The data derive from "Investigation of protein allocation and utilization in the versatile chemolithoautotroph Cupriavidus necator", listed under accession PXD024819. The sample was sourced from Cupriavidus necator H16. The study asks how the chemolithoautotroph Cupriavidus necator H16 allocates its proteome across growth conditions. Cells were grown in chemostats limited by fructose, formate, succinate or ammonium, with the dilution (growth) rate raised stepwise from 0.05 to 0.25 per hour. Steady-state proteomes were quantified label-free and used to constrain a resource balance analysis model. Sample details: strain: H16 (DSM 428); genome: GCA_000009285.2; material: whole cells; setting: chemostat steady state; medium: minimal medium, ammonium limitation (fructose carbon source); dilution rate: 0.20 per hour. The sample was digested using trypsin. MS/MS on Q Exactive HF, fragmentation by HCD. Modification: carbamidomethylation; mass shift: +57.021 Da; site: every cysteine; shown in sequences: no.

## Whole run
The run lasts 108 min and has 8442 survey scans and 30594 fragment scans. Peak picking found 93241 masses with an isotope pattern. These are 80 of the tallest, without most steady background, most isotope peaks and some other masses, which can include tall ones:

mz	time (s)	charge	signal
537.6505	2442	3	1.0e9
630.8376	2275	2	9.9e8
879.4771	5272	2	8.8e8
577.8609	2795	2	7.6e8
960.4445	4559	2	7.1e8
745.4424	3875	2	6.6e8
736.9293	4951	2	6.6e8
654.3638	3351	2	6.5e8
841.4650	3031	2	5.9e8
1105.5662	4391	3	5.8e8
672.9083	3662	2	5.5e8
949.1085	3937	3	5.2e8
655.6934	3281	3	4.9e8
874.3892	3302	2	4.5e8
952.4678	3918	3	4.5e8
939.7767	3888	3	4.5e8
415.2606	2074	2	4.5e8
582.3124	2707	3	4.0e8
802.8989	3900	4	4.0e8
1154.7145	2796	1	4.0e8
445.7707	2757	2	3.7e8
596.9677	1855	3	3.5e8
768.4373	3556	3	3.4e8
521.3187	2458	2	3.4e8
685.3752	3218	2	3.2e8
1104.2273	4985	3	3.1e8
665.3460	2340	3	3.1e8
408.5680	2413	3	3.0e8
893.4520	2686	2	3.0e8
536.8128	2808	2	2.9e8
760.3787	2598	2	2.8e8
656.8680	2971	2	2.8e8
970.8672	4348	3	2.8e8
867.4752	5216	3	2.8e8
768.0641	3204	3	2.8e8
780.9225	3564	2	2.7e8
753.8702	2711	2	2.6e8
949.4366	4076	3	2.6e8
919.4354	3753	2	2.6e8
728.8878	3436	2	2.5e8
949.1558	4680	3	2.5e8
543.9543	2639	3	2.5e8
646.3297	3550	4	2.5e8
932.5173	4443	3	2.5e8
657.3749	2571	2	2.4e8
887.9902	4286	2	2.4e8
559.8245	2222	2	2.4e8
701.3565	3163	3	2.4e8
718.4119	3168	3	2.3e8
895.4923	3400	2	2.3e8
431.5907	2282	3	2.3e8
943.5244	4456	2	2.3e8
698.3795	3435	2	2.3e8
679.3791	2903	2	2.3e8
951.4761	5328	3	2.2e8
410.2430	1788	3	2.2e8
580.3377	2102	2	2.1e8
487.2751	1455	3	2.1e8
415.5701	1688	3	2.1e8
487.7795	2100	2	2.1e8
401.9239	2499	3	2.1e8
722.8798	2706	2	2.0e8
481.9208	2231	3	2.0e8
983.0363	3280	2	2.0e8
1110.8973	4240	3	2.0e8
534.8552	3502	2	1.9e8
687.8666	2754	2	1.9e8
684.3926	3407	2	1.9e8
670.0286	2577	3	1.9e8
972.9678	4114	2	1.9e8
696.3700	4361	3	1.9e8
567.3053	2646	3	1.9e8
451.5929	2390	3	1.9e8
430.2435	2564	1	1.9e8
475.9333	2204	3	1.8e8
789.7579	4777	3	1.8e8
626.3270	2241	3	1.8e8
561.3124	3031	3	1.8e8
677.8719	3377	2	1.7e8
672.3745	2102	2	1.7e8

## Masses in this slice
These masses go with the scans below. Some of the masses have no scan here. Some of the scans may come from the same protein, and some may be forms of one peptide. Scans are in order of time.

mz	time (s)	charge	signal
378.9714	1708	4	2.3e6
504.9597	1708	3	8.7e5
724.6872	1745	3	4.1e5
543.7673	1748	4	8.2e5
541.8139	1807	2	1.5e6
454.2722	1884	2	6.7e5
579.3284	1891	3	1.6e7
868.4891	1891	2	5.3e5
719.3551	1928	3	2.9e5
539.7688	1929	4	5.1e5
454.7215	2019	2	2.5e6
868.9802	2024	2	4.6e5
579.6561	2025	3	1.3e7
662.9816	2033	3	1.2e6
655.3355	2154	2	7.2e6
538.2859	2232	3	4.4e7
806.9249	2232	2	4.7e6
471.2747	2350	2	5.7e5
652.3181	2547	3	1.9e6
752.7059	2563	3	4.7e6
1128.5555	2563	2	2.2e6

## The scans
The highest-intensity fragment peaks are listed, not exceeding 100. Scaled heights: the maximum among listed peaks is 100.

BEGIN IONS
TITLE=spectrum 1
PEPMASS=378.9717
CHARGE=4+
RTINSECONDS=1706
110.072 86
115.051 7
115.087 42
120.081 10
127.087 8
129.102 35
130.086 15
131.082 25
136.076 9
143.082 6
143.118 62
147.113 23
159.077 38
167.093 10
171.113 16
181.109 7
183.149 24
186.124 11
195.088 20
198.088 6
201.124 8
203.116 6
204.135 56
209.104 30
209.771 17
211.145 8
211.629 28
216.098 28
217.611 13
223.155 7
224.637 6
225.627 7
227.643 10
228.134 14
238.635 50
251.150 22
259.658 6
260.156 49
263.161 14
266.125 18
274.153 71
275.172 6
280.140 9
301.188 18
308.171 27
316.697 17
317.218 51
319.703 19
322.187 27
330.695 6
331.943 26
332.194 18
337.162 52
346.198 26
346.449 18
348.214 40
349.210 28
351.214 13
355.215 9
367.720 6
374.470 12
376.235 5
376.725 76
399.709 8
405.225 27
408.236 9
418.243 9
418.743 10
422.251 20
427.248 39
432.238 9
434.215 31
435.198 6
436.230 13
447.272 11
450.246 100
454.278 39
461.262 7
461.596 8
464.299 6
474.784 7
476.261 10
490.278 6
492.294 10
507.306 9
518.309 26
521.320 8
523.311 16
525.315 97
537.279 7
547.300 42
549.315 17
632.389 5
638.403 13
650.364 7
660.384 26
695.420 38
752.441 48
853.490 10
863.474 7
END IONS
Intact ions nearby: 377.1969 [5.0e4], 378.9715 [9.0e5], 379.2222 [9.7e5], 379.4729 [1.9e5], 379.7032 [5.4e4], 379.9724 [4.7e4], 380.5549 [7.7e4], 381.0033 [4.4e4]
Assignments: 110.072 = imm H; 115.051 = int(GG); 115.087 = int(AA-CO); 129.102 = y1-H2O; 130.086 = y1-NH3; 131.082 = int(TG-CO); 143.082 = int(AA); 143.118 = a2; 147.113 = y1; 159.077 = int(TG); 167.093 = int(GH-CO); 171.113 = b2; 181.109 = int(HA-CO); 183.149 = int(PL-CO); 186.124 = y2-H2O; 195.088 = int(GH); 198.088 = int(TGG-H2O); 204.135 = y2; 209.104 = int(HA); 211.145 = int(PL); 216.098 = int(TGG); 223.155 = int(HL-CO); 225.627 = b5(2+); 227.643 = y4(2+); 228.134 = int(GGI); 251.150 = int(HL); 263.161 = y5(2+); 266.125 = int(GHA); 274.153 = b6(2+); 280.140 = int(HAA); 308.171 = b3; 317.218 = y3; 319.703 = y6(2+); 322.187 = int(IAH); 330.695 = b7(2+); 337.162 = int(GHAA); 348.214 = y7(2+); 355.215 = y11(3+); 374.470 = precursor-H2O(4+); 376.725 = y8(2+); 418.243 = y9-H2O(2+); 418.743 = y9-H2O(2+) iso1; 422.251 = a5; 427.248 = y9(2+); 432.238 = b5-H2O; 450.246 = b5; 454.278 = y4; 474.784 = y10-H2O(2+); 523.311 = y11-H2O(2+); 525.315 = y5; 547.300 = b6; 632.389 = a7; 638.403 = y6; 660.384 = b7; 695.420 = y7; 752.441 = y8; 853.490 = y9
Leading candidate: IGHAAPLTGGIAHLGK [0.99]
From: ABC-type transporter, periplasmic component: HAAT family (livK2, Q0K7B6)

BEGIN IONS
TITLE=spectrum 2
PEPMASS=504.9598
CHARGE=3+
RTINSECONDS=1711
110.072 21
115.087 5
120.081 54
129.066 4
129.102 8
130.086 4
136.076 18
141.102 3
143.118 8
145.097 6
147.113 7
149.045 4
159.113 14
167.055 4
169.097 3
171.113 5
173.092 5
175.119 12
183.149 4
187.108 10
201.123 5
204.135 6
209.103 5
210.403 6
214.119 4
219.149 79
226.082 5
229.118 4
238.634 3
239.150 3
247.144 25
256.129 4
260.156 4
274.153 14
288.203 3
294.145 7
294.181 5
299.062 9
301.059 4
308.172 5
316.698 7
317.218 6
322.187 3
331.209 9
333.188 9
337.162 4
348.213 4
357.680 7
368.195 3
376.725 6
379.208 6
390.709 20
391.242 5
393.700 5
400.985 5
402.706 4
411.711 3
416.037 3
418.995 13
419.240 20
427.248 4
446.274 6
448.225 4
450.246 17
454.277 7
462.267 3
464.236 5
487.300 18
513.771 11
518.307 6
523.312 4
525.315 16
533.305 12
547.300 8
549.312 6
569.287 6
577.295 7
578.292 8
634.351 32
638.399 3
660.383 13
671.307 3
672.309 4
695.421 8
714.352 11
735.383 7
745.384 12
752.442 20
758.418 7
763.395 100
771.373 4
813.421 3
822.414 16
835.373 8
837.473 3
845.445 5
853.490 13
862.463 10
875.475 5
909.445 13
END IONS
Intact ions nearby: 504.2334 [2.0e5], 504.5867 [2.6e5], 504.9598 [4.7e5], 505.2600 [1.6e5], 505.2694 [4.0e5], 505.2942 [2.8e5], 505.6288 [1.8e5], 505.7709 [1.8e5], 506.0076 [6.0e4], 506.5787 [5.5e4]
Same neutral mass as scan 1, in a different charge state and at about the same time. Recurring here: that scan's y5, y6, y7, y7(2+), y8, y8(2+), y9 and y9(2+).
Assignments: 110.072 = imm H; 129.102 = y1-H2O; 130.086 = y1-NH3; 143.118 = a2; 147.113 = y1; 159.113 = y3(2+); 171.113 = b2; 187.108 = y2-NH3; 204.135 = y2; 274.153 = b6(2+); 308.172 = b3; 317.218 = y3; 322.187 = int(IAH); 337.162 = int(GHAA); 348.213 = y7(2+); 376.725 = y8(2+); 379.208 = b4; 427.248 = y9(2+); 450.246 = b5; 454.277 = y4; 523.312 = y11-H2O(2+); 525.315 = y5; 547.300 = b6; 638.399 = y6; 660.383 = b7; 695.421 = y7; 752.442 = y8; 853.490 = y9; 875.475 = b10
Leading candidate: IGHAAPLTGGIAHLGK [0.99]
From: ABC-type transporter, periplasmic component: HAAT family (livK2, Q0K7B6)
Probably mixed in: ENLEVNVHDSSLR/3 at m/z 504.59, with 175.119 = y1; 288.203 = y2; 462.267 = y4; 577.295 = y5; 714.352 = y6; 813.421 = y7

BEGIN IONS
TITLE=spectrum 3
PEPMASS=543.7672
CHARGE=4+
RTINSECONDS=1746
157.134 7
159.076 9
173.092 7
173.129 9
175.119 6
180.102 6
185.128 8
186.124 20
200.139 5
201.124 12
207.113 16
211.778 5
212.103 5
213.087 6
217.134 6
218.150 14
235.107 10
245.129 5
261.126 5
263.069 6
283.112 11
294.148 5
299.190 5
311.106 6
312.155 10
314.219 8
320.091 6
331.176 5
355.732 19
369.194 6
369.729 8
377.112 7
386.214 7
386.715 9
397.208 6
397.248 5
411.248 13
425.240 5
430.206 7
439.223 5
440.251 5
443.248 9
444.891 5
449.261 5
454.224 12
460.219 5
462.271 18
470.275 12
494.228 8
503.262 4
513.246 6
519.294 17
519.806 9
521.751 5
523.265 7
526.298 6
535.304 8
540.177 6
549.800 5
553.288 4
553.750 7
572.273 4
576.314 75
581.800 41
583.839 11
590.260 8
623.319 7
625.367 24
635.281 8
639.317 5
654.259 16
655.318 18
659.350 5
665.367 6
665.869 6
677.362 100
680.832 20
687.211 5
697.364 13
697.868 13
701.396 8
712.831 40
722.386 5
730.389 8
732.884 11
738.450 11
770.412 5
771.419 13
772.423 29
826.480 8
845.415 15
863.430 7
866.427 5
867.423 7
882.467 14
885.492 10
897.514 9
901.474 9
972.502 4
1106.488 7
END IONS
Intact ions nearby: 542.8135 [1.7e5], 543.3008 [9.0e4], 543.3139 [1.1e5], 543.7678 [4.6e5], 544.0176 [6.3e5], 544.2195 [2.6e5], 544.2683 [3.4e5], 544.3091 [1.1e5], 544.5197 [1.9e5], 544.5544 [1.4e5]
Assignments: 159.076 = int(TG); 173.092 = int(AT); 186.124 = b2; 200.139 = y2-H2O; 201.124 = y2-NH3; 212.103 = int(GGP); 213.087 = int(PD); 217.134 = int(PF-CO); 218.150 = y2; 245.129 = int(PF); 261.126 = int(IM(ox)); 263.069 = int(M(ox)D); 283.112 = int(M(ox)Y-CO); 311.106 = int(M(ox)Y); 312.155 = int(PDV); 314.219 = b3; 320.091 = int(GM(ox)D); 369.194 = b10(3+); 369.729 = b7(2+); 377.112 = int(GGM(ox)D); 425.240 = int(PDVI); 440.251 = int(KPDV); 443.248 = b8(2+); 462.271 = y4; 519.294 = y5; 526.298 = b5; 553.288 = b10(2+); 553.750 = y12-H2O(2+); 572.273 = int(PDVIM(ox)); 576.314 = y6; 581.800 = b11(2+); 625.367 = b6; 635.281 = y13-H2O(2+); 655.318 = b12(2+); 659.350 = y7-H2O; 677.362 = y7; 712.831 = b13(2+); 730.389 = y8-H2O; 738.450 = b7; 845.415 = y9-H2O; 863.430 = y9; 885.492 = b8; 1106.488 = y12-H2O
Leading candidate: GKKPDVIM(ox)YGGM(ox)DATGGPFAK [0.99]
From: ABC-type transporter, periplasmic component: HAAT family (livK2, Q0K7B6)

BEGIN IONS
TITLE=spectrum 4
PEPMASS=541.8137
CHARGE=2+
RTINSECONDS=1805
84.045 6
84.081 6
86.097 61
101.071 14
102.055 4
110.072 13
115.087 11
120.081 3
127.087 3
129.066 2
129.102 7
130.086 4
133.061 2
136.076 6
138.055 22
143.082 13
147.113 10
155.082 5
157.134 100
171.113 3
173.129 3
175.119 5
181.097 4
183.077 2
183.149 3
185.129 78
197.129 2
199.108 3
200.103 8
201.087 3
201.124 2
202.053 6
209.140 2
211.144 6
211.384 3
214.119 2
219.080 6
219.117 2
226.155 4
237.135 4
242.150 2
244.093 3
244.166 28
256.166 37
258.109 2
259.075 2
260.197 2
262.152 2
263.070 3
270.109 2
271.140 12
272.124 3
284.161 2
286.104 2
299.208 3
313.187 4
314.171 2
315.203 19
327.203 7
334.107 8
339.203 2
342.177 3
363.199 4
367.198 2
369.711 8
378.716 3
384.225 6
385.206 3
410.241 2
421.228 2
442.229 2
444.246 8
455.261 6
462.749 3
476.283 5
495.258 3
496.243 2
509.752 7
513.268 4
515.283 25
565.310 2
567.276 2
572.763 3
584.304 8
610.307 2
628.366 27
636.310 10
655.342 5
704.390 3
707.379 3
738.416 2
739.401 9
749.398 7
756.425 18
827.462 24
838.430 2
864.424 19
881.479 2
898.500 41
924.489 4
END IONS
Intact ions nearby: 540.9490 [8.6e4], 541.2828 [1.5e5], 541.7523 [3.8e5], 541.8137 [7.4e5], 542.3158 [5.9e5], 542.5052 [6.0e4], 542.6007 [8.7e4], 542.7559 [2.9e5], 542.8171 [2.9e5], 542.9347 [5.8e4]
Assignments: 84.045 = imm E-H2O; 84.081 = imm K-NH3; 86.097 = imm L/I; 101.071 = imm Q; 102.055 = imm E; 115.087 = int(AA-CO); 129.102 = y1-H2O; 130.086 = y1-NH3; 143.082 = int(AA); 147.113 = y1; 157.134 = a2; 183.077 = int(AE-H2O); 185.129 = b2; 200.103 = int(AQ); 201.087 = int(AE); 226.155 = y2-H2O; 242.150 = int(QI); 244.166 = y2; 256.166 = b3; 271.140 = int(AAQ); 272.124 = int(AEA); 299.208 = a4; 313.187 = int(AQI); 314.171 = int(IAE); 315.203 = y3; 327.203 = b4; 369.711 = y7-H2O(2+); 378.716 = y7(2+); 384.225 = int(LAAQ); 385.206 = int(IAEA); 442.229 = int(QIAE); 444.246 = y4; 455.261 = b5; 515.283 = y5; 628.366 = y6; 738.416 = y7-H2O; 739.401 = y7-NH3; 756.425 = y7; 827.462 = y8; 881.479 = y9-NH3; 898.500 = y9
Leading candidate: ALAAQIAEAPK [0.99]
From: Lipoprotein (H16_A0412, Q0KEK9)

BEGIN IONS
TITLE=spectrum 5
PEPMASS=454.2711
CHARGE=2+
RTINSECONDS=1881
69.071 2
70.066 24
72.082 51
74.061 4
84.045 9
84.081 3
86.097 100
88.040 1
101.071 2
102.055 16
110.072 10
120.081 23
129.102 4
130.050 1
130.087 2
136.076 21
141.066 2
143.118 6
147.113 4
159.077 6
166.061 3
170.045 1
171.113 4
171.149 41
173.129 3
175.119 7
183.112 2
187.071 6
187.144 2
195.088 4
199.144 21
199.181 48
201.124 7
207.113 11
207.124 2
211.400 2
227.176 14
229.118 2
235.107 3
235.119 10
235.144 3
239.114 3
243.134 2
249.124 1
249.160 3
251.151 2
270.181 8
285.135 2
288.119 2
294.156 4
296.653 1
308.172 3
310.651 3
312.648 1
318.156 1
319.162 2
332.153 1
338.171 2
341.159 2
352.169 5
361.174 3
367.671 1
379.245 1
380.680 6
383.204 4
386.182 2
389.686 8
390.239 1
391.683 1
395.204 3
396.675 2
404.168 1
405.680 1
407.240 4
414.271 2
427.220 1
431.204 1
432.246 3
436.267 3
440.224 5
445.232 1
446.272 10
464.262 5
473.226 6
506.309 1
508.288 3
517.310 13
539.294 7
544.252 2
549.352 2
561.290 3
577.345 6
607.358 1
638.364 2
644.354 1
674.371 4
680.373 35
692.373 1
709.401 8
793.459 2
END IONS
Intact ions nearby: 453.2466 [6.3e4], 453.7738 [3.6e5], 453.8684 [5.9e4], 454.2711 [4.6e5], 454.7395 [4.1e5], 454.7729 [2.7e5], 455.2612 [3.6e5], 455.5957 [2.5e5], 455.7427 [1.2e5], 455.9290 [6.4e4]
Assignments: 72.082 = imm V; 86.097 = imm L/I; 110.072 = imm H; 171.149 = a2; 199.144 = b2; 229.118 = y2-NH3; 270.181 = b3; 294.156 = int(VGH); 308.172 = int(GHL); 383.204 = y3; 407.240 = int(VGHL); 440.224 = y4; 539.294 = y5; 638.364 = y6; 692.373 = y7-NH3; 709.401 = y7
Leading candidate: VVAVVGHLN [0.65]
From: ABC-type transporter, periplasmic component: HAAT family (livK2, Q0K7B6), if the peptide is right

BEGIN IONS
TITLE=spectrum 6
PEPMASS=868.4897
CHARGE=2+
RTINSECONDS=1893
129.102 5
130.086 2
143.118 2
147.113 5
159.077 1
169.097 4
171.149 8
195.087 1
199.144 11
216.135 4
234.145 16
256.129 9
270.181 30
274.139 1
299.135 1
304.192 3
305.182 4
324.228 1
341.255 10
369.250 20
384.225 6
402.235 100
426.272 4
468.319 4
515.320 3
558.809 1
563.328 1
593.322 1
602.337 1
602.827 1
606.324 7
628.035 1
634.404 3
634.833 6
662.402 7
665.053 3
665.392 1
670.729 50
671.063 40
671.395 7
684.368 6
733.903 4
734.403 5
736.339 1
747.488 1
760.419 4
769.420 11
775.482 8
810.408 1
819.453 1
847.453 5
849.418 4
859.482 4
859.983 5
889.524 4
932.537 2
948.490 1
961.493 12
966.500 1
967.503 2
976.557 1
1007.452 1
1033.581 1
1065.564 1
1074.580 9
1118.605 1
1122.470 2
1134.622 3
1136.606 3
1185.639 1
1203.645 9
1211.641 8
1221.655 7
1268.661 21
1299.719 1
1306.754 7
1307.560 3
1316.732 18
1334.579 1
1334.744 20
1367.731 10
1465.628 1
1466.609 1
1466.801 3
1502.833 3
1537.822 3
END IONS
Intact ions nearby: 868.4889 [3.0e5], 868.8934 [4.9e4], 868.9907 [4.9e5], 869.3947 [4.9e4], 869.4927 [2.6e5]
Assignments: 129.102 = y1-H2O; 130.086 = y1-NH3; 147.113 = y1; 159.077 = int(GT); 169.097 = int(PA); 171.149 = a2; 195.087 = int(GH); 199.144 = b2; 216.135 = y2-H2O; 234.145 = y2; 256.129 = int(PAS); 270.181 = b3; 305.182 = y3; 341.255 = a4; 369.250 = b4; 384.225 = y4-H2O; 402.235 = y4; 468.319 = b5; 515.320 = y5; 558.809 = b12-H2O(2+); 606.324 = y12(2+); 634.404 = a7; 634.833 = y13(2+); 662.402 = b7; 684.368 = y14(2+); 733.903 = y15(2+); 734.403 = y15(2+) iso1; 747.488 = a8; 760.419 = y8; 769.420 = y16(2+); 775.482 = b8; 847.453 = y9; 859.482 = precursor-H2O(2+); 859.983 = precursor-NH3(2+); 889.524 = b9; 961.493 = y10; 976.557 = b10; 1033.581 = b11; 1074.580 = y11; 1134.622 = b12; 1203.645 = b13-H2O; 1211.641 = y12; 1221.655 = b13; 1268.661 = y13; 1306.754 = a14; 1316.732 = b14-H2O; 1334.744 = b14; 1367.731 = y14; 1466.801 = y15; 1502.833 = b16; 1537.822 = y16
Leading candidate: VVAVVGHLNSGTSIPASK [0.99]
From: ABC-type transporter, periplasmic component: HAAT family (livK2, Q0K7B6)

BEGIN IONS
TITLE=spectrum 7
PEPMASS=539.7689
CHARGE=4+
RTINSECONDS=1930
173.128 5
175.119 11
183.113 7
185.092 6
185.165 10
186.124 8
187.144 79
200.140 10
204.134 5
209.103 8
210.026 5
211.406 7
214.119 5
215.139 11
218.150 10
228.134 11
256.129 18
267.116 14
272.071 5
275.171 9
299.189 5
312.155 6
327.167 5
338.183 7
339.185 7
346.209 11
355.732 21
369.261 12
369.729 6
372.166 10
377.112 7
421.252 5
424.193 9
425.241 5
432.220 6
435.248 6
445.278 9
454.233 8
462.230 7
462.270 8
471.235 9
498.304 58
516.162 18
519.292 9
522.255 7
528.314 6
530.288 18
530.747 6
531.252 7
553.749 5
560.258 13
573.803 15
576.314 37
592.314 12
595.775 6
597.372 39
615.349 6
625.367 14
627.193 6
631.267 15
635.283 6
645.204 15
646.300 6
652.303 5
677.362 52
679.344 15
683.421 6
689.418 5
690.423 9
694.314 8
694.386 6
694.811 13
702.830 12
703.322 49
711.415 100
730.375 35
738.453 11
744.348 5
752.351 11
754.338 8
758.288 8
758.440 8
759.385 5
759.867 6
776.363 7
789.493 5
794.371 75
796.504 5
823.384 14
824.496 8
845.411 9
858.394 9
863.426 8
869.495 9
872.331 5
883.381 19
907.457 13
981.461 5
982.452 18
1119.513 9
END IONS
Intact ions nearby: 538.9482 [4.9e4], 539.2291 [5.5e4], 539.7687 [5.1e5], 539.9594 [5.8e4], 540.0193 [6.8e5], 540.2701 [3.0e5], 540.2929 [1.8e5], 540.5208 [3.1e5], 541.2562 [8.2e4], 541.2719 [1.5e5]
Compared with scan 3, this peptide measures about 15.99 Da lighter. The peaks in common include that scan's b7, b7(2+), y2, y4, y5, y6, y7 and y9. Shifted by that mass, divided by the ion's charge: that scan's b8 to 869.495, b8(2+) to 435.248, b11(2+) to 573.803.
Assignments: 183.113 = y3(2+); 186.124 = b2; 200.140 = y2-H2O; 218.150 = y2; 312.155 = int(PDV); 339.185 = y7(2+); 369.729 = b7(2+); 377.112 = int(GGM(ox)D); 425.241 = int(PDVI); 432.220 = y9(2+); 435.248 = b8(2+); 462.270 = y4; 519.292 = y5; 553.749 = y12-H2O(2+); 573.803 = b11(2+); 576.314 = y6; 597.372 = a6; 625.367 = b6; 635.283 = y13-H2O(2+); 677.362 = y7; 738.453 = b7; 845.411 = y9-H2O; 863.426 = y9; 869.495 = b8
Leading candidate: GKKPDVIMYGGM(ox)DATGGPFAK [0.98]
From: ABC-type transporter, periplasmic component: HAAT family (livK2, Q0K7B6)

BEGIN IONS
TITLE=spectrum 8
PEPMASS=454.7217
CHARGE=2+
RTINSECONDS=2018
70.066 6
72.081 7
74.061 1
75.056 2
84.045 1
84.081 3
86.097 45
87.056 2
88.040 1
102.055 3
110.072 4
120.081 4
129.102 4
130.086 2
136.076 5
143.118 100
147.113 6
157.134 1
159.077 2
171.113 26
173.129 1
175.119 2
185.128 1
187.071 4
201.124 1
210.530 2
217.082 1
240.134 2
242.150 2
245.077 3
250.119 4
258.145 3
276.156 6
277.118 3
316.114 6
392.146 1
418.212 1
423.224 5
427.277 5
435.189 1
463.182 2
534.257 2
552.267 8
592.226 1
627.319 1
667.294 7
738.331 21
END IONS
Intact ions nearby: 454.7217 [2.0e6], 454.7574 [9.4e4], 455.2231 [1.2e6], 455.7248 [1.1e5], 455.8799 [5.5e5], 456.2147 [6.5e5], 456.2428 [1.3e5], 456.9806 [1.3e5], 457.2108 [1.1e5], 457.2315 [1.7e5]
Assignments: 84.045 = imm E-H2O; 84.081 = imm K-NH3; 86.097 = imm L/I; 88.040 = imm D; 102.055 = imm E; 120.081 = imm F; 129.102 = y1-H2O; 130.086 = y1-NH3; 143.118 = a2; 147.113 = y1; 157.134 = int(LA-CO); 159.077 = int(AD-CO); 171.113 = b2; 185.128 = int(LA); 187.071 = int(AD); 217.082 = int(DE-CO); 242.150 = b3; 245.077 = int(DE); 258.145 = y2-H2O; 276.156 = y2; 277.118 = int(EF); 316.114 = int(ADE); 392.146 = int(DEF); 423.224 = y3; 463.182 = int(ADEF); 534.257 = y4-H2O; 552.267 = y4; 667.294 = y5; 738.331 = y6
Leading candidate: GLADEFEK [0.99]
From: ABC-type transporter, periplasmic component: HAAT family (livK2, Q0K7B6)

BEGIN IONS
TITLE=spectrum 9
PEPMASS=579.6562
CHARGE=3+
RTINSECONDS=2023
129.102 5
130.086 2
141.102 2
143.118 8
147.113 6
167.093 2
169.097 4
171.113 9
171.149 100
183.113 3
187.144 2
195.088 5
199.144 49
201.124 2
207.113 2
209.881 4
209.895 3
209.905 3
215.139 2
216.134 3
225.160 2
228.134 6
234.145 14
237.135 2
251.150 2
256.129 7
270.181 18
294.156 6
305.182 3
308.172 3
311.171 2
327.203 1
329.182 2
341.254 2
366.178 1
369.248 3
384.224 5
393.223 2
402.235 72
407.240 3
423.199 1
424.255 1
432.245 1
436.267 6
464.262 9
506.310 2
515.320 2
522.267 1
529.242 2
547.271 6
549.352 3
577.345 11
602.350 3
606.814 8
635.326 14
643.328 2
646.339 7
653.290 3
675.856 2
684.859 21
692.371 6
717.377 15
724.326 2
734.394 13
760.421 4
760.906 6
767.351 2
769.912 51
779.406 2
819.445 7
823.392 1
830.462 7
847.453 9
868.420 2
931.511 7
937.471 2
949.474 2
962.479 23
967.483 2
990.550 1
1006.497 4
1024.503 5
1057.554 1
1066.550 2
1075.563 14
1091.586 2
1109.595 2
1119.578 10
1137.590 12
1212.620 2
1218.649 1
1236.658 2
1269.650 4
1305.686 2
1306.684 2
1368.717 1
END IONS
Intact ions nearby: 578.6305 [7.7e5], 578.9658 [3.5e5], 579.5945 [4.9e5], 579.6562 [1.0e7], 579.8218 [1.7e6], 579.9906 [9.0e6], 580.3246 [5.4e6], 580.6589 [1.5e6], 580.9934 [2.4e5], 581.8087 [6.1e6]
Compared with scan 6, this peptide measures about 0.98 Da heavier. Recurring here: scan 6's b4, y1, y2, y3, y4, y5, y8 and y9. Shifted by that mass, divided by the ion's charge: that scan's y10 to 962.479, y11 to 1075.563, y12 to 1212.620, y12(2+) to 606.814, y13 to 1269.650.
Assignments: 129.102 = y1-H2O; 130.086 = y1-NH3; 141.102 = int(PA-CO); 143.118 = int(VA-CO); 147.113 = y1; 167.093 = int(GH-CO); 169.097 = int(PA); 171.113 = int(VA); 171.149 = a2; 183.113 = int(SI-H2O); 195.088 = int(GH); 199.144 = b2; 201.124 = int(SI); 216.134 = y2-H2O; 234.145 = y2; 251.150 = int(HL); 256.129 = int(PAS); 270.181 = b3; 294.156 = int(VGH); 305.182 = y3; 308.172 = int(GHL); 327.203 = int(AVVG); 341.254 = a4; 366.178 = int(HLN(deam)); 369.248 = b4; 384.224 = y4-H2O; 393.223 = int(VVGH); 402.235 = y4; 407.240 = int(VGHL); 423.199 = int(GHLN(deam)); 515.320 = y5; 602.350 = y6; 606.814 = y12(2+); 635.326 = y13(2+); 675.856 = y14-H2O(2+); 684.859 = y14(2+); 734.394 = y15(2+); 760.421 = y8; 760.906 = y16-H2O(2+); 769.912 = y16(2+); 819.445 = y17(2+); 847.453 = y9; 962.479 = y10; 1057.554 = y11-H2O; 1075.563 = y11; 1212.620 = y12; 1269.650 = y13; 1368.717 = y14
Leading candidate: VVAVVGHLN(deam)SGTSIPASK [0.99]
From: ABC-type transporter, periplasmic component: HAAT family (livK2, Q0K7B6)

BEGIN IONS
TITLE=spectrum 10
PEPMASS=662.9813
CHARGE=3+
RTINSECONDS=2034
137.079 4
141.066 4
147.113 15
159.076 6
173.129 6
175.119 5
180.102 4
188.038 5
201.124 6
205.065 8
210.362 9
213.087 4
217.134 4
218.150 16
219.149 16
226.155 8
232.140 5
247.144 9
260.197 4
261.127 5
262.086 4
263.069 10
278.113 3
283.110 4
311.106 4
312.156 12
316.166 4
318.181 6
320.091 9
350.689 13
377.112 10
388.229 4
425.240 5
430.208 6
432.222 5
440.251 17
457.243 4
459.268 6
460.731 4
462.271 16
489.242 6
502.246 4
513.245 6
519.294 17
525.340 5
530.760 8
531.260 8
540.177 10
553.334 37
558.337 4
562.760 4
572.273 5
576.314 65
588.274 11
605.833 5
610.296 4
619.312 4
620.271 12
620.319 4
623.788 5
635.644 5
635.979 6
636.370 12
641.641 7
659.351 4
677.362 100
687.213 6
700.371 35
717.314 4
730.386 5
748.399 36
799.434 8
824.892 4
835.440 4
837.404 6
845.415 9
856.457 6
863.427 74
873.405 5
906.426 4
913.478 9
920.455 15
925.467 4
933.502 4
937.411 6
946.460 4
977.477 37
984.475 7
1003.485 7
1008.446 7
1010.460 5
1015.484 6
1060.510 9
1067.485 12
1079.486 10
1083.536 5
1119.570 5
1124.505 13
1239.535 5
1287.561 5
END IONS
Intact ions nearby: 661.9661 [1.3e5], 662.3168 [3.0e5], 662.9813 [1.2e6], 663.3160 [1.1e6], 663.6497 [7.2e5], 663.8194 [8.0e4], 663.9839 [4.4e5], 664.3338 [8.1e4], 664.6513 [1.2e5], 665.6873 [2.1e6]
Relative to scan 7, this peptide measures about 169.12 Da lighter. Recurring here: scan 7's y2, y4, y5, y6 and y7. Moved by the same mass, divided by the ion's charge: that scan's b8 to 700.371 (b6 here), b8(2+) to 350.689 (b6(2+) here), b11(2+) to 489.242 (b9(2+) here).
Assignments: 141.066 = int(TG-H2O); 147.113 = y1; 159.076 = int(TG); 201.124 = y2-NH3; 205.065 = int(GM(ox)); 213.087 = int(PD); 218.150 = y2; 226.155 = b2; 261.127 = int(IM(ox)); 262.086 = int(GGM(ox)); 263.069 = int(M(ox)D); 278.113 = int(YGG); 283.110 = int(M(ox)Y-CO); 311.106 = int(M(ox)Y); 312.156 = int(PDV); 316.166 = int(PFA); 320.091 = int(GM(ox)D); 350.689 = b6(2+); 377.112 = int(GGM(ox)D); 425.240 = int(PDVI); 432.222 = b7(2+); 440.251 = b4; 460.731 = b8(2+); 462.271 = y4; 489.242 = b9(2+); 519.294 = y5; 525.340 = a5; 553.334 = b5; 562.760 = b10(2+); 572.273 = int(PDVIM(ox)); 576.314 = y6; 620.271 = b11(2+); 636.370 = b6-CH4SO; 659.351 = y7-H2O; 677.362 = y7; 700.371 = b6; 730.386 = y8-H2O; 748.399 = y8; 799.434 = b7-CH4SO; 835.440 = a7; 845.415 = b7-H2O; 856.457 = b8-CH4SO; 863.427 = b7; 913.478 = b9-CH4SO; 920.455 = b8; 946.460 = y10-CH4SO; 977.477 = b9; 1003.485 = y11-CH4SO; 1010.460 = y10; 1060.510 = y12-CH4SO; 1067.485 = y11; 1124.505 = b10; 1239.535 = b11; 1287.561 = y13
Leading candidate: KPDVIM(ox)YGGM(ox)DATGGPFAK [0.99]
From: ABC-type transporter, periplasmic component: HAAT family (livK2, Q0K7B6)

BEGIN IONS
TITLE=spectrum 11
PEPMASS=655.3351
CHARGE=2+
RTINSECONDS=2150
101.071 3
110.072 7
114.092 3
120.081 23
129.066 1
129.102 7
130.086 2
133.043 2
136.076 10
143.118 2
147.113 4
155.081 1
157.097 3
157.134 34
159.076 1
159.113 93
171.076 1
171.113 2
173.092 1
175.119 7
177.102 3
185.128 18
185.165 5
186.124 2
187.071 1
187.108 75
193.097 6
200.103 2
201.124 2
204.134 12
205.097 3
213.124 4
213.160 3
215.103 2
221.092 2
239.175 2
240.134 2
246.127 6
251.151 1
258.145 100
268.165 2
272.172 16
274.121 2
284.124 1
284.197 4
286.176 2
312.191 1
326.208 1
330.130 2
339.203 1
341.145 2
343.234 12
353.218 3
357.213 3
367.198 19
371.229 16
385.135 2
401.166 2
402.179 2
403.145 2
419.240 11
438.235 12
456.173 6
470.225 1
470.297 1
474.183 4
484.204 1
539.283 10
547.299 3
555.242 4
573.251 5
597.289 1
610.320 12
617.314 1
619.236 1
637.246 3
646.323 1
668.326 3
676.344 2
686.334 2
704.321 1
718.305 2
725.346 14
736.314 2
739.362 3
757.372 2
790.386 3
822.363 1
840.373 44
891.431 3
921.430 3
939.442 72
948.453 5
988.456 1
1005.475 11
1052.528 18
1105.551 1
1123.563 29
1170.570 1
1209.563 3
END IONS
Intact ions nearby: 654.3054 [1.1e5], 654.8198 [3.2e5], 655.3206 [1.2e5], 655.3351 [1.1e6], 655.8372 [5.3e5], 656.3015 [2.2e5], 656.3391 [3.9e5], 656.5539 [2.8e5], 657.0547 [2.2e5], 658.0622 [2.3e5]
Assignments: 129.102 = y1-H2O; 130.086 = y1-NH3; 136.076 = imm Y; 143.118 = int(VA-CO); 147.113 = y1; 155.081 = int(AT-H2O); 157.134 = int(AI-CO); 159.076 = int(DA-CO); 159.113 = a2; 171.113 = int(VA); 173.092 = int(AT); 185.128 = int(AI); 185.165 = int(IV-CO); 186.124 = y2-H2O; 187.071 = int(DA); 187.108 = b2; 193.097 = int(YG-CO); 204.134 = y2; 213.160 = int(IV); 215.103 = int(VD); 221.092 = int(YG); 240.134 = b3-H2O; 258.145 = b3; 284.197 = int(VAI); 330.130 = int(VDD); 343.234 = a4; 353.218 = b4-H2O; 367.198 = y3; 371.229 = b4; 401.166 = int(VDDA); 403.145 = int(DDAT); 438.235 = y4; 470.225 = y9(2+); 470.297 = b5; 539.283 = y5; 610.320 = y6; 725.346 = y7; 822.363 = y8-H2O; 840.373 = y8; 921.430 = y9-H2O; 939.442 = y9; 1052.528 = y10; 1105.551 = y11-H2O; 1123.563 = y11
Leading candidate: SVAIVDDATAYGK [0.99]
From: ABC-type transporter, periplasmic component: HAAT family (livK2, Q0K7B6)

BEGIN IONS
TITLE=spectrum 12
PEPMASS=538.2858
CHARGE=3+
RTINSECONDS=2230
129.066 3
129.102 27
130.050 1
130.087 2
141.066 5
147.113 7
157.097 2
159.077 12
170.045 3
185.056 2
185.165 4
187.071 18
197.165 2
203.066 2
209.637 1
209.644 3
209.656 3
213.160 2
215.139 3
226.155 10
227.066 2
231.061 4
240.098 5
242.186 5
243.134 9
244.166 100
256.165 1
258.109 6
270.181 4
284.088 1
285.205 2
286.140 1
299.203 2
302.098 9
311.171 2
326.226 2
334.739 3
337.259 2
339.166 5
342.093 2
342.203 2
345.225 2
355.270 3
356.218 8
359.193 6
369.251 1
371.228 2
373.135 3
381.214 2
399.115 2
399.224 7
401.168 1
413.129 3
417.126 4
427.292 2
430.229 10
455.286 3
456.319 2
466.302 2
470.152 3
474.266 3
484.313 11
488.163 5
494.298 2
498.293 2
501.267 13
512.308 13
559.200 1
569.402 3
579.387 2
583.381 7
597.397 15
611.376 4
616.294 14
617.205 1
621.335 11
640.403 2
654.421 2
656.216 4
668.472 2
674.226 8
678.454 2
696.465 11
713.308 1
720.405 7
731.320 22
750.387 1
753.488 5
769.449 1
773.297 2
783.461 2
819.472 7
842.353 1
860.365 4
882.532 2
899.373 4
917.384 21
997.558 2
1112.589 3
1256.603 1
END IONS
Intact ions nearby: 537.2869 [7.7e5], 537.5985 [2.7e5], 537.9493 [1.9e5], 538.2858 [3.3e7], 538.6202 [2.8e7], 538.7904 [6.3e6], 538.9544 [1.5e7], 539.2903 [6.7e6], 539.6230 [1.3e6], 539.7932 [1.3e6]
Assignments: 129.102 = y1-H2O; 130.087 = y1-NH3; 147.113 = y1; 157.097 = int(VG); 159.077 = int(GE-CO); 185.165 = int(LV-CO); 187.071 = int(GE); 203.066 = int(DD-CO); 213.160 = int(LV); 215.139 = int(LE-CO); 226.155 = y2-H2O; 231.061 = int(DD); 242.186 = b2; 243.134 = int(LE); 244.166 = y2; 258.109 = int(DAA); 270.181 = int(LVG); 284.088 = int(GED-H2O); 286.140 = int(VGE); 299.203 = b5(2+); 302.098 = int(GED); 337.259 = b3-H2O; 342.203 = int(ELV); 355.270 = b3; 356.218 = int(LEL); 359.193 = y3; 371.228 = int(KLE); 373.135 = int(DDAA); 399.224 = int(ELVG); 401.168 = int(VGED); 417.126 = int(GEDD); 430.229 = y4; 455.286 = int(LELV); 456.319 = a4; 466.302 = b4-H2O; 484.313 = b4; 501.267 = y5; 569.402 = a5; 579.387 = b5-H2O; 597.397 = b5; 616.294 = y6; 668.472 = a6; 678.454 = b6-H2O; 696.465 = b6; 713.308 = y7-H2O; 731.320 = y7; 750.387 = y14(2+); 753.488 = b7; 842.353 = y8-H2O; 860.365 = y8; 882.532 = b8; 899.373 = y9-H2O; 917.384 = y9; 997.558 = b9; 1112.589 = b10
Leading candidate: IKLELVGEDDAADPK [0.99]
From: ABC-type transporter, periplasmic component: HAAT family (livK2, Q0K7B6)

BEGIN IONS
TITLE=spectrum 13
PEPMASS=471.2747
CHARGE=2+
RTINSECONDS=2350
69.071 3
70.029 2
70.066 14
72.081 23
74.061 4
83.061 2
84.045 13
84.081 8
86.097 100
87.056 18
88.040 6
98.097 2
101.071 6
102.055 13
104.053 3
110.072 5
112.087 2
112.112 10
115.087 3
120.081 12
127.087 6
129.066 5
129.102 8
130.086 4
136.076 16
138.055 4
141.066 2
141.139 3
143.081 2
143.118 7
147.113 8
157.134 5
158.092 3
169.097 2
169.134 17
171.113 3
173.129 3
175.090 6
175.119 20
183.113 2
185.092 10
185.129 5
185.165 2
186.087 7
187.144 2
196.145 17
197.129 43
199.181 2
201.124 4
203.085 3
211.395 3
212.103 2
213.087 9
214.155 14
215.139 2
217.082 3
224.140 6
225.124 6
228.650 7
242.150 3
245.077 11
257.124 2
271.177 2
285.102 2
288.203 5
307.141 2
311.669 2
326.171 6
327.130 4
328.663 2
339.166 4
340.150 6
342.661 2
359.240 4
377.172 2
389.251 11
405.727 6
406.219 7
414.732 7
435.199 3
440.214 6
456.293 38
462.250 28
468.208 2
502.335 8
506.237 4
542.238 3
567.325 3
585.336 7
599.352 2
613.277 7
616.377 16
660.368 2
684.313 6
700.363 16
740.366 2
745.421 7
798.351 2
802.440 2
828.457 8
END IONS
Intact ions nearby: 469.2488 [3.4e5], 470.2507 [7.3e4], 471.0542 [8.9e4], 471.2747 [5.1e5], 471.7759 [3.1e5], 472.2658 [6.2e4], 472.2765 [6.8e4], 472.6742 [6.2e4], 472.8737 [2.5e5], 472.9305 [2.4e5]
Assignments: none
Leading candidate: no peptide assigned

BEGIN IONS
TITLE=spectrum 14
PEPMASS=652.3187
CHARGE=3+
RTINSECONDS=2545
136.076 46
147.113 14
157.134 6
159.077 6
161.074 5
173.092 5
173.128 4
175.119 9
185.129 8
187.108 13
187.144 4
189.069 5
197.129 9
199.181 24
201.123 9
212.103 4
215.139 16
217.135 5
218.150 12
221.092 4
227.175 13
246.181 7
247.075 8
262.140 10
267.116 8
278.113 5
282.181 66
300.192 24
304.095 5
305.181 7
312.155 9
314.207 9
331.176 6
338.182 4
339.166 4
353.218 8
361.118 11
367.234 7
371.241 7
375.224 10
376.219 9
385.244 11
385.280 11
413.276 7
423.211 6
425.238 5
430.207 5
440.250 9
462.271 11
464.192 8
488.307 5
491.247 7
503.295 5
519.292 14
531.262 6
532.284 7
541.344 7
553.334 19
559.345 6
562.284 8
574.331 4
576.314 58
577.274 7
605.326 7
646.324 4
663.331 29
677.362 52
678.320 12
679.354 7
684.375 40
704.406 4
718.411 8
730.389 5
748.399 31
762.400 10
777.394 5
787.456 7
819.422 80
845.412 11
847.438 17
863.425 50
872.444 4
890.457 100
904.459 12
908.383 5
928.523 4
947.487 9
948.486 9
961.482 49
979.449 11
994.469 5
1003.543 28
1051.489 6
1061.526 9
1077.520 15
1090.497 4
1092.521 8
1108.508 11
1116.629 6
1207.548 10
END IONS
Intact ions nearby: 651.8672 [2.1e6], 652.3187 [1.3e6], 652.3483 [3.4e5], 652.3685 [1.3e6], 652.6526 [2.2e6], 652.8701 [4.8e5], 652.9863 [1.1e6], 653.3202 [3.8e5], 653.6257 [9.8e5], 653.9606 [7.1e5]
Relative to scan 10, the neutral mass is about 31.99 Da lighter. Shared peaks include scan 10's b5, y1, y2, y4, y5, y6, y7 and y8. Moved by the same mass: that scan's b10 to 1092.521, b11 to 1207.548.
Assignments: 136.076 = imm Y; 147.113 = y1; 201.123 = y2-NH3; 212.103 = int(GGP); 218.150 = y2; 278.113 = int(YGG); 304.095 = int(GMD); 312.155 = int(PDV); 361.118 = int(GGMD); 423.211 = y9-H2O(2+); 425.238 = int(PDVI); 440.250 = b4; 462.271 = y4; 519.292 = y5; 553.334 = b5; 576.314 = y6; 677.362 = y7; 684.375 = b6; 730.389 = y8-H2O; 748.399 = y8; 845.412 = y9-H2O; 847.438 = b7; 863.425 = y9; 904.459 = b8; 961.482 = b9; 994.469 = y10; 1051.489 = y11; 1090.497 = y12-H2O; 1092.521 = b10; 1108.508 = y12; 1207.548 = b11
Leading candidate: KPDVIMYGGMDATGGPFAK [0.99]
From: ABC-type transporter, periplasmic component: HAAT family (livK2, Q0K7B6)
Probably mixed in: ELNCDLAIIDK/2 at m/z 652.33, with 262.140 = y2; 375.224 = y3; 488.307 = y4; 559.345 = y5; 787.456 = y7; 947.487 = y8; 1061.526 = y9

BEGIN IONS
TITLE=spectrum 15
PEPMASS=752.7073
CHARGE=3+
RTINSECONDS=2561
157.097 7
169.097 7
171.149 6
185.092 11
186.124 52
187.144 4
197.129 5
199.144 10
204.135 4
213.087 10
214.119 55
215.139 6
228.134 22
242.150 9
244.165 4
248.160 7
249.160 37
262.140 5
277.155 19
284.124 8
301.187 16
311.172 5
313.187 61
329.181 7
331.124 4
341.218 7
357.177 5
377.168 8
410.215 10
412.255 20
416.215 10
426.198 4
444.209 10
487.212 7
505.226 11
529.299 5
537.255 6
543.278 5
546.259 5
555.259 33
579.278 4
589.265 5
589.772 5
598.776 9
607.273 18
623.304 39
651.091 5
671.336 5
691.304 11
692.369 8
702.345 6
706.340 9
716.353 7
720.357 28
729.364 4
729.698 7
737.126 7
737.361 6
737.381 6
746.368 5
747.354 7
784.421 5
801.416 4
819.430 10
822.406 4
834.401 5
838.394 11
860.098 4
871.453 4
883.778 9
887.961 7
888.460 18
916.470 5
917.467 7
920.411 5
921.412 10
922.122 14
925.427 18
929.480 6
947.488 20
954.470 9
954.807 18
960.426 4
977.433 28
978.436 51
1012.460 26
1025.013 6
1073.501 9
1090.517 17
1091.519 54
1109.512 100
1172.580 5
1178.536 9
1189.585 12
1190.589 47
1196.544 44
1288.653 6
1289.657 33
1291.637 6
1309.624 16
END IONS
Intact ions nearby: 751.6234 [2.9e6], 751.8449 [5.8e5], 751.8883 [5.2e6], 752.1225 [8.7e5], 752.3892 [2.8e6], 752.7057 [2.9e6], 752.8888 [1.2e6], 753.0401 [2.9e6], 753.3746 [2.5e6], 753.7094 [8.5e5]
Assignments: 242.150 = int(AGI); 248.160 = y2; 249.160 = a2; 277.155 = b2; 311.172 = int(QIS-H2O); 329.181 = int(QIS); 331.124 = int(SDAG); 341.218 = int(IVQ); 357.177 = int(DAGI); 487.212 = int(PSSTN); 546.259 = y10-H2O(2+); 555.259 = y10(2+); 579.278 = a6; 589.265 = b6-H2O; 589.772 = y11-H2O(2+); 598.776 = y11(2+); 607.273 = b6; 623.304 = y5; 702.345 = b7-H2O; 720.357 = b7; 801.416 = b8-H2O; 819.430 = b8; 838.394 = y7; 925.427 = y8; 929.480 = b9-H2O; 947.488 = b9; 1012.460 = y9; 1109.512 = y10; 1178.536 = y11-H2O; 1196.544 = y11; 1309.624 = y12
Leading candidate: IYSDAGIVQISPSSTNPDYTK [0.99]
From: ABC-type transporter, periplasmic component: HAAT family (livK2, Q0K7B6)
Probably mixed in: NVVVIGTQWGDEGK/2 at m/z 751.39, with 204.135 = y2; 214.119 = b2; 313.187 = b3; 412.255 = b4; 505.226 = y5; 691.304 = y6; 920.411 = y8; 977.433 = y9; 1090.517 = y10; 1189.585 = y11; 1288.653 = y12

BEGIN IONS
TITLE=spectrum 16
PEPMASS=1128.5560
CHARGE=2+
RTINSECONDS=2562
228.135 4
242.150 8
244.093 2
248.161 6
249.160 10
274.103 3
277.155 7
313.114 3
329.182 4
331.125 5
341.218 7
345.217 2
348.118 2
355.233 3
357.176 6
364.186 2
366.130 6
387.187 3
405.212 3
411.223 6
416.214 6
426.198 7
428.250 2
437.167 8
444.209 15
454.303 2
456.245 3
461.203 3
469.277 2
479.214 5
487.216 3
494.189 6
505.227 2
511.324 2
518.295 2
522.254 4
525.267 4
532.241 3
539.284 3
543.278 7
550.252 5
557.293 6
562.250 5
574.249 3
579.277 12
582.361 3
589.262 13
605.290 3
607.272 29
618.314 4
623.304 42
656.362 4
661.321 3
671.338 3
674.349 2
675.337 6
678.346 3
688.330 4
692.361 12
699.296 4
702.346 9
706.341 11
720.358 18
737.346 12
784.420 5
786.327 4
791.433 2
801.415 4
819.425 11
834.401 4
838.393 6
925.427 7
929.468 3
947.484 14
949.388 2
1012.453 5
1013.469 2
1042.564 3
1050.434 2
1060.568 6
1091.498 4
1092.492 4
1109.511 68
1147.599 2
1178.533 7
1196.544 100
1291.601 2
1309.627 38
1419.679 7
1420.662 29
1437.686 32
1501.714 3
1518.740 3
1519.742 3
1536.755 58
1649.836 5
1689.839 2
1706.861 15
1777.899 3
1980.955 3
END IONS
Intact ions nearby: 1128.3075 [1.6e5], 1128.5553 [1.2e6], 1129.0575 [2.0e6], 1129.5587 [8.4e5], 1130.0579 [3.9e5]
Same neutral mass as scan 15, in a different charge state and at about the same time. Shared peaks include scan 15's y2, y5, y7, y8, y9, y10, y11 and y12.
Assignments: 228.135 = int(VQ); 242.150 = int(QI); 244.093 = int(DAG); 248.161 = y2; 249.160 = a2; 274.103 = int(SDA); 277.155 = b2; 329.182 = int(QIS); 331.125 = int(SDAG); 341.218 = int(IVQ); 348.118 = int(YSD-H2O); 357.176 = int(DAGI); 364.186 = b3; 366.130 = int(YSD); 411.223 = y3; 428.250 = int(VQIS); 437.167 = int(YSDA); 454.303 = int(IVQI); 461.203 = b4-H2O; 479.214 = b4; 487.216 = int(PSSTN); 522.254 = a5; 532.241 = b5-H2O; 550.252 = b5; 579.277 = a6; 589.262 = b6-H2O; 605.290 = y5-H2O; 607.272 = b6; 623.304 = y5; 692.361 = a7; 702.346 = b7-H2O; 720.358 = b7; 737.346 = y6; 791.433 = a8; 801.415 = b8-H2O; 819.425 = b8; 838.393 = y7; 925.427 = y8; 929.468 = b9-H2O; 947.484 = b9; 1012.453 = y9; 1042.564 = b10-H2O; 1060.568 = b10; 1091.498 = y10-H2O; 1092.492 = y10-NH3; 1109.511 = y10; 1147.599 = b11; 1178.533 = y11-H2O; 1196.544 = y11; 1309.627 = y12; 1419.679 = y13-H2O; 1420.662 = y13-NH3; 1437.686 = y13; 1518.740 = y14-H2O; 1519.742 = y14-H2O iso1; 1536.755 = y14; 1649.836 = y15; 1689.839 = y16-NH3; 1706.861 = y16; 1777.899 = y17
Leading candidate: IYSDAGIVQISPSSTNPDYTK [0.99]
From: ABC-type transporter, periplasmic component: HAAT family (livK2, Q0K7B6)

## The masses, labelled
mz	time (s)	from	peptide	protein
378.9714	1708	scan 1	IGHAAPLTGGIAHLGK	livK2
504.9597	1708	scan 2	IGHAAPLTGGIAHLGK	livK2
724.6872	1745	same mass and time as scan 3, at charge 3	GKKPDVIM(ox)YGGM(ox)DATGGPFAK	livK2
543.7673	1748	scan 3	GKKPDVIM(ox)YGGM(ox)DATGGPFAK	livK2
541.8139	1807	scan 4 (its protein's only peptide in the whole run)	ALAAQIAEAPK	Lipoprotein (Q0KEK9) (rests on one peptide)
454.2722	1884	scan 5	VVAVVGHLN (uncertain)	livK2, if the peptide is right
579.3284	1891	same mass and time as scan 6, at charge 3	VVAVVGHLNSGTSIPASK	livK2
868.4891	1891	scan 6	VVAVVGHLNSGTSIPASK	livK2
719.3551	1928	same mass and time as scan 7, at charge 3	GKKPDVIMYGGM(ox)DATGGPFAK	livK2
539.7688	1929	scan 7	GKKPDVIMYGGM(ox)DATGGPFAK	livK2
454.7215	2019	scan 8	GLADEFEK	livK2
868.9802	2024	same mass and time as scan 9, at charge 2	VVAVVGHLN(deam)SGTSIPASK	livK2
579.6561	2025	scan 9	VVAVVGHLN(deam)SGTSIPASK	livK2
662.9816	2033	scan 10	KPDVIM(ox)YGGM(ox)DATGGPFAK	livK2
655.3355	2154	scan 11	SVAIVDDATAYGK	livK2
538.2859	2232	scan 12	IKLELVGEDDAADPK	livK2
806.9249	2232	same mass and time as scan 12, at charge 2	IKLELVGEDDAADPK	livK2
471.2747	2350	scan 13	unknown	-
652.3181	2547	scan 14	KPDVIMYGGMDATGGPFAK	livK2
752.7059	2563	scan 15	IYSDAGIVQISPSSTNPDYTK	livK2
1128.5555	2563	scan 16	IYSDAGIVQISPSSTNPDYTK	livK2

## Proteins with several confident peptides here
- Scans 1, 2, 3, 6, 7, 8, 9, 10, 11, 12, 14, 15 and 16: 8 peptides of ABC-type transporter, periplasmic component: HAAT family (livK2, Q0K7B6). These scans cover residues 52-67, 92-106, 120-158, 190-210 and 241-261 of its 400 residues. Scan 5 may belong here too.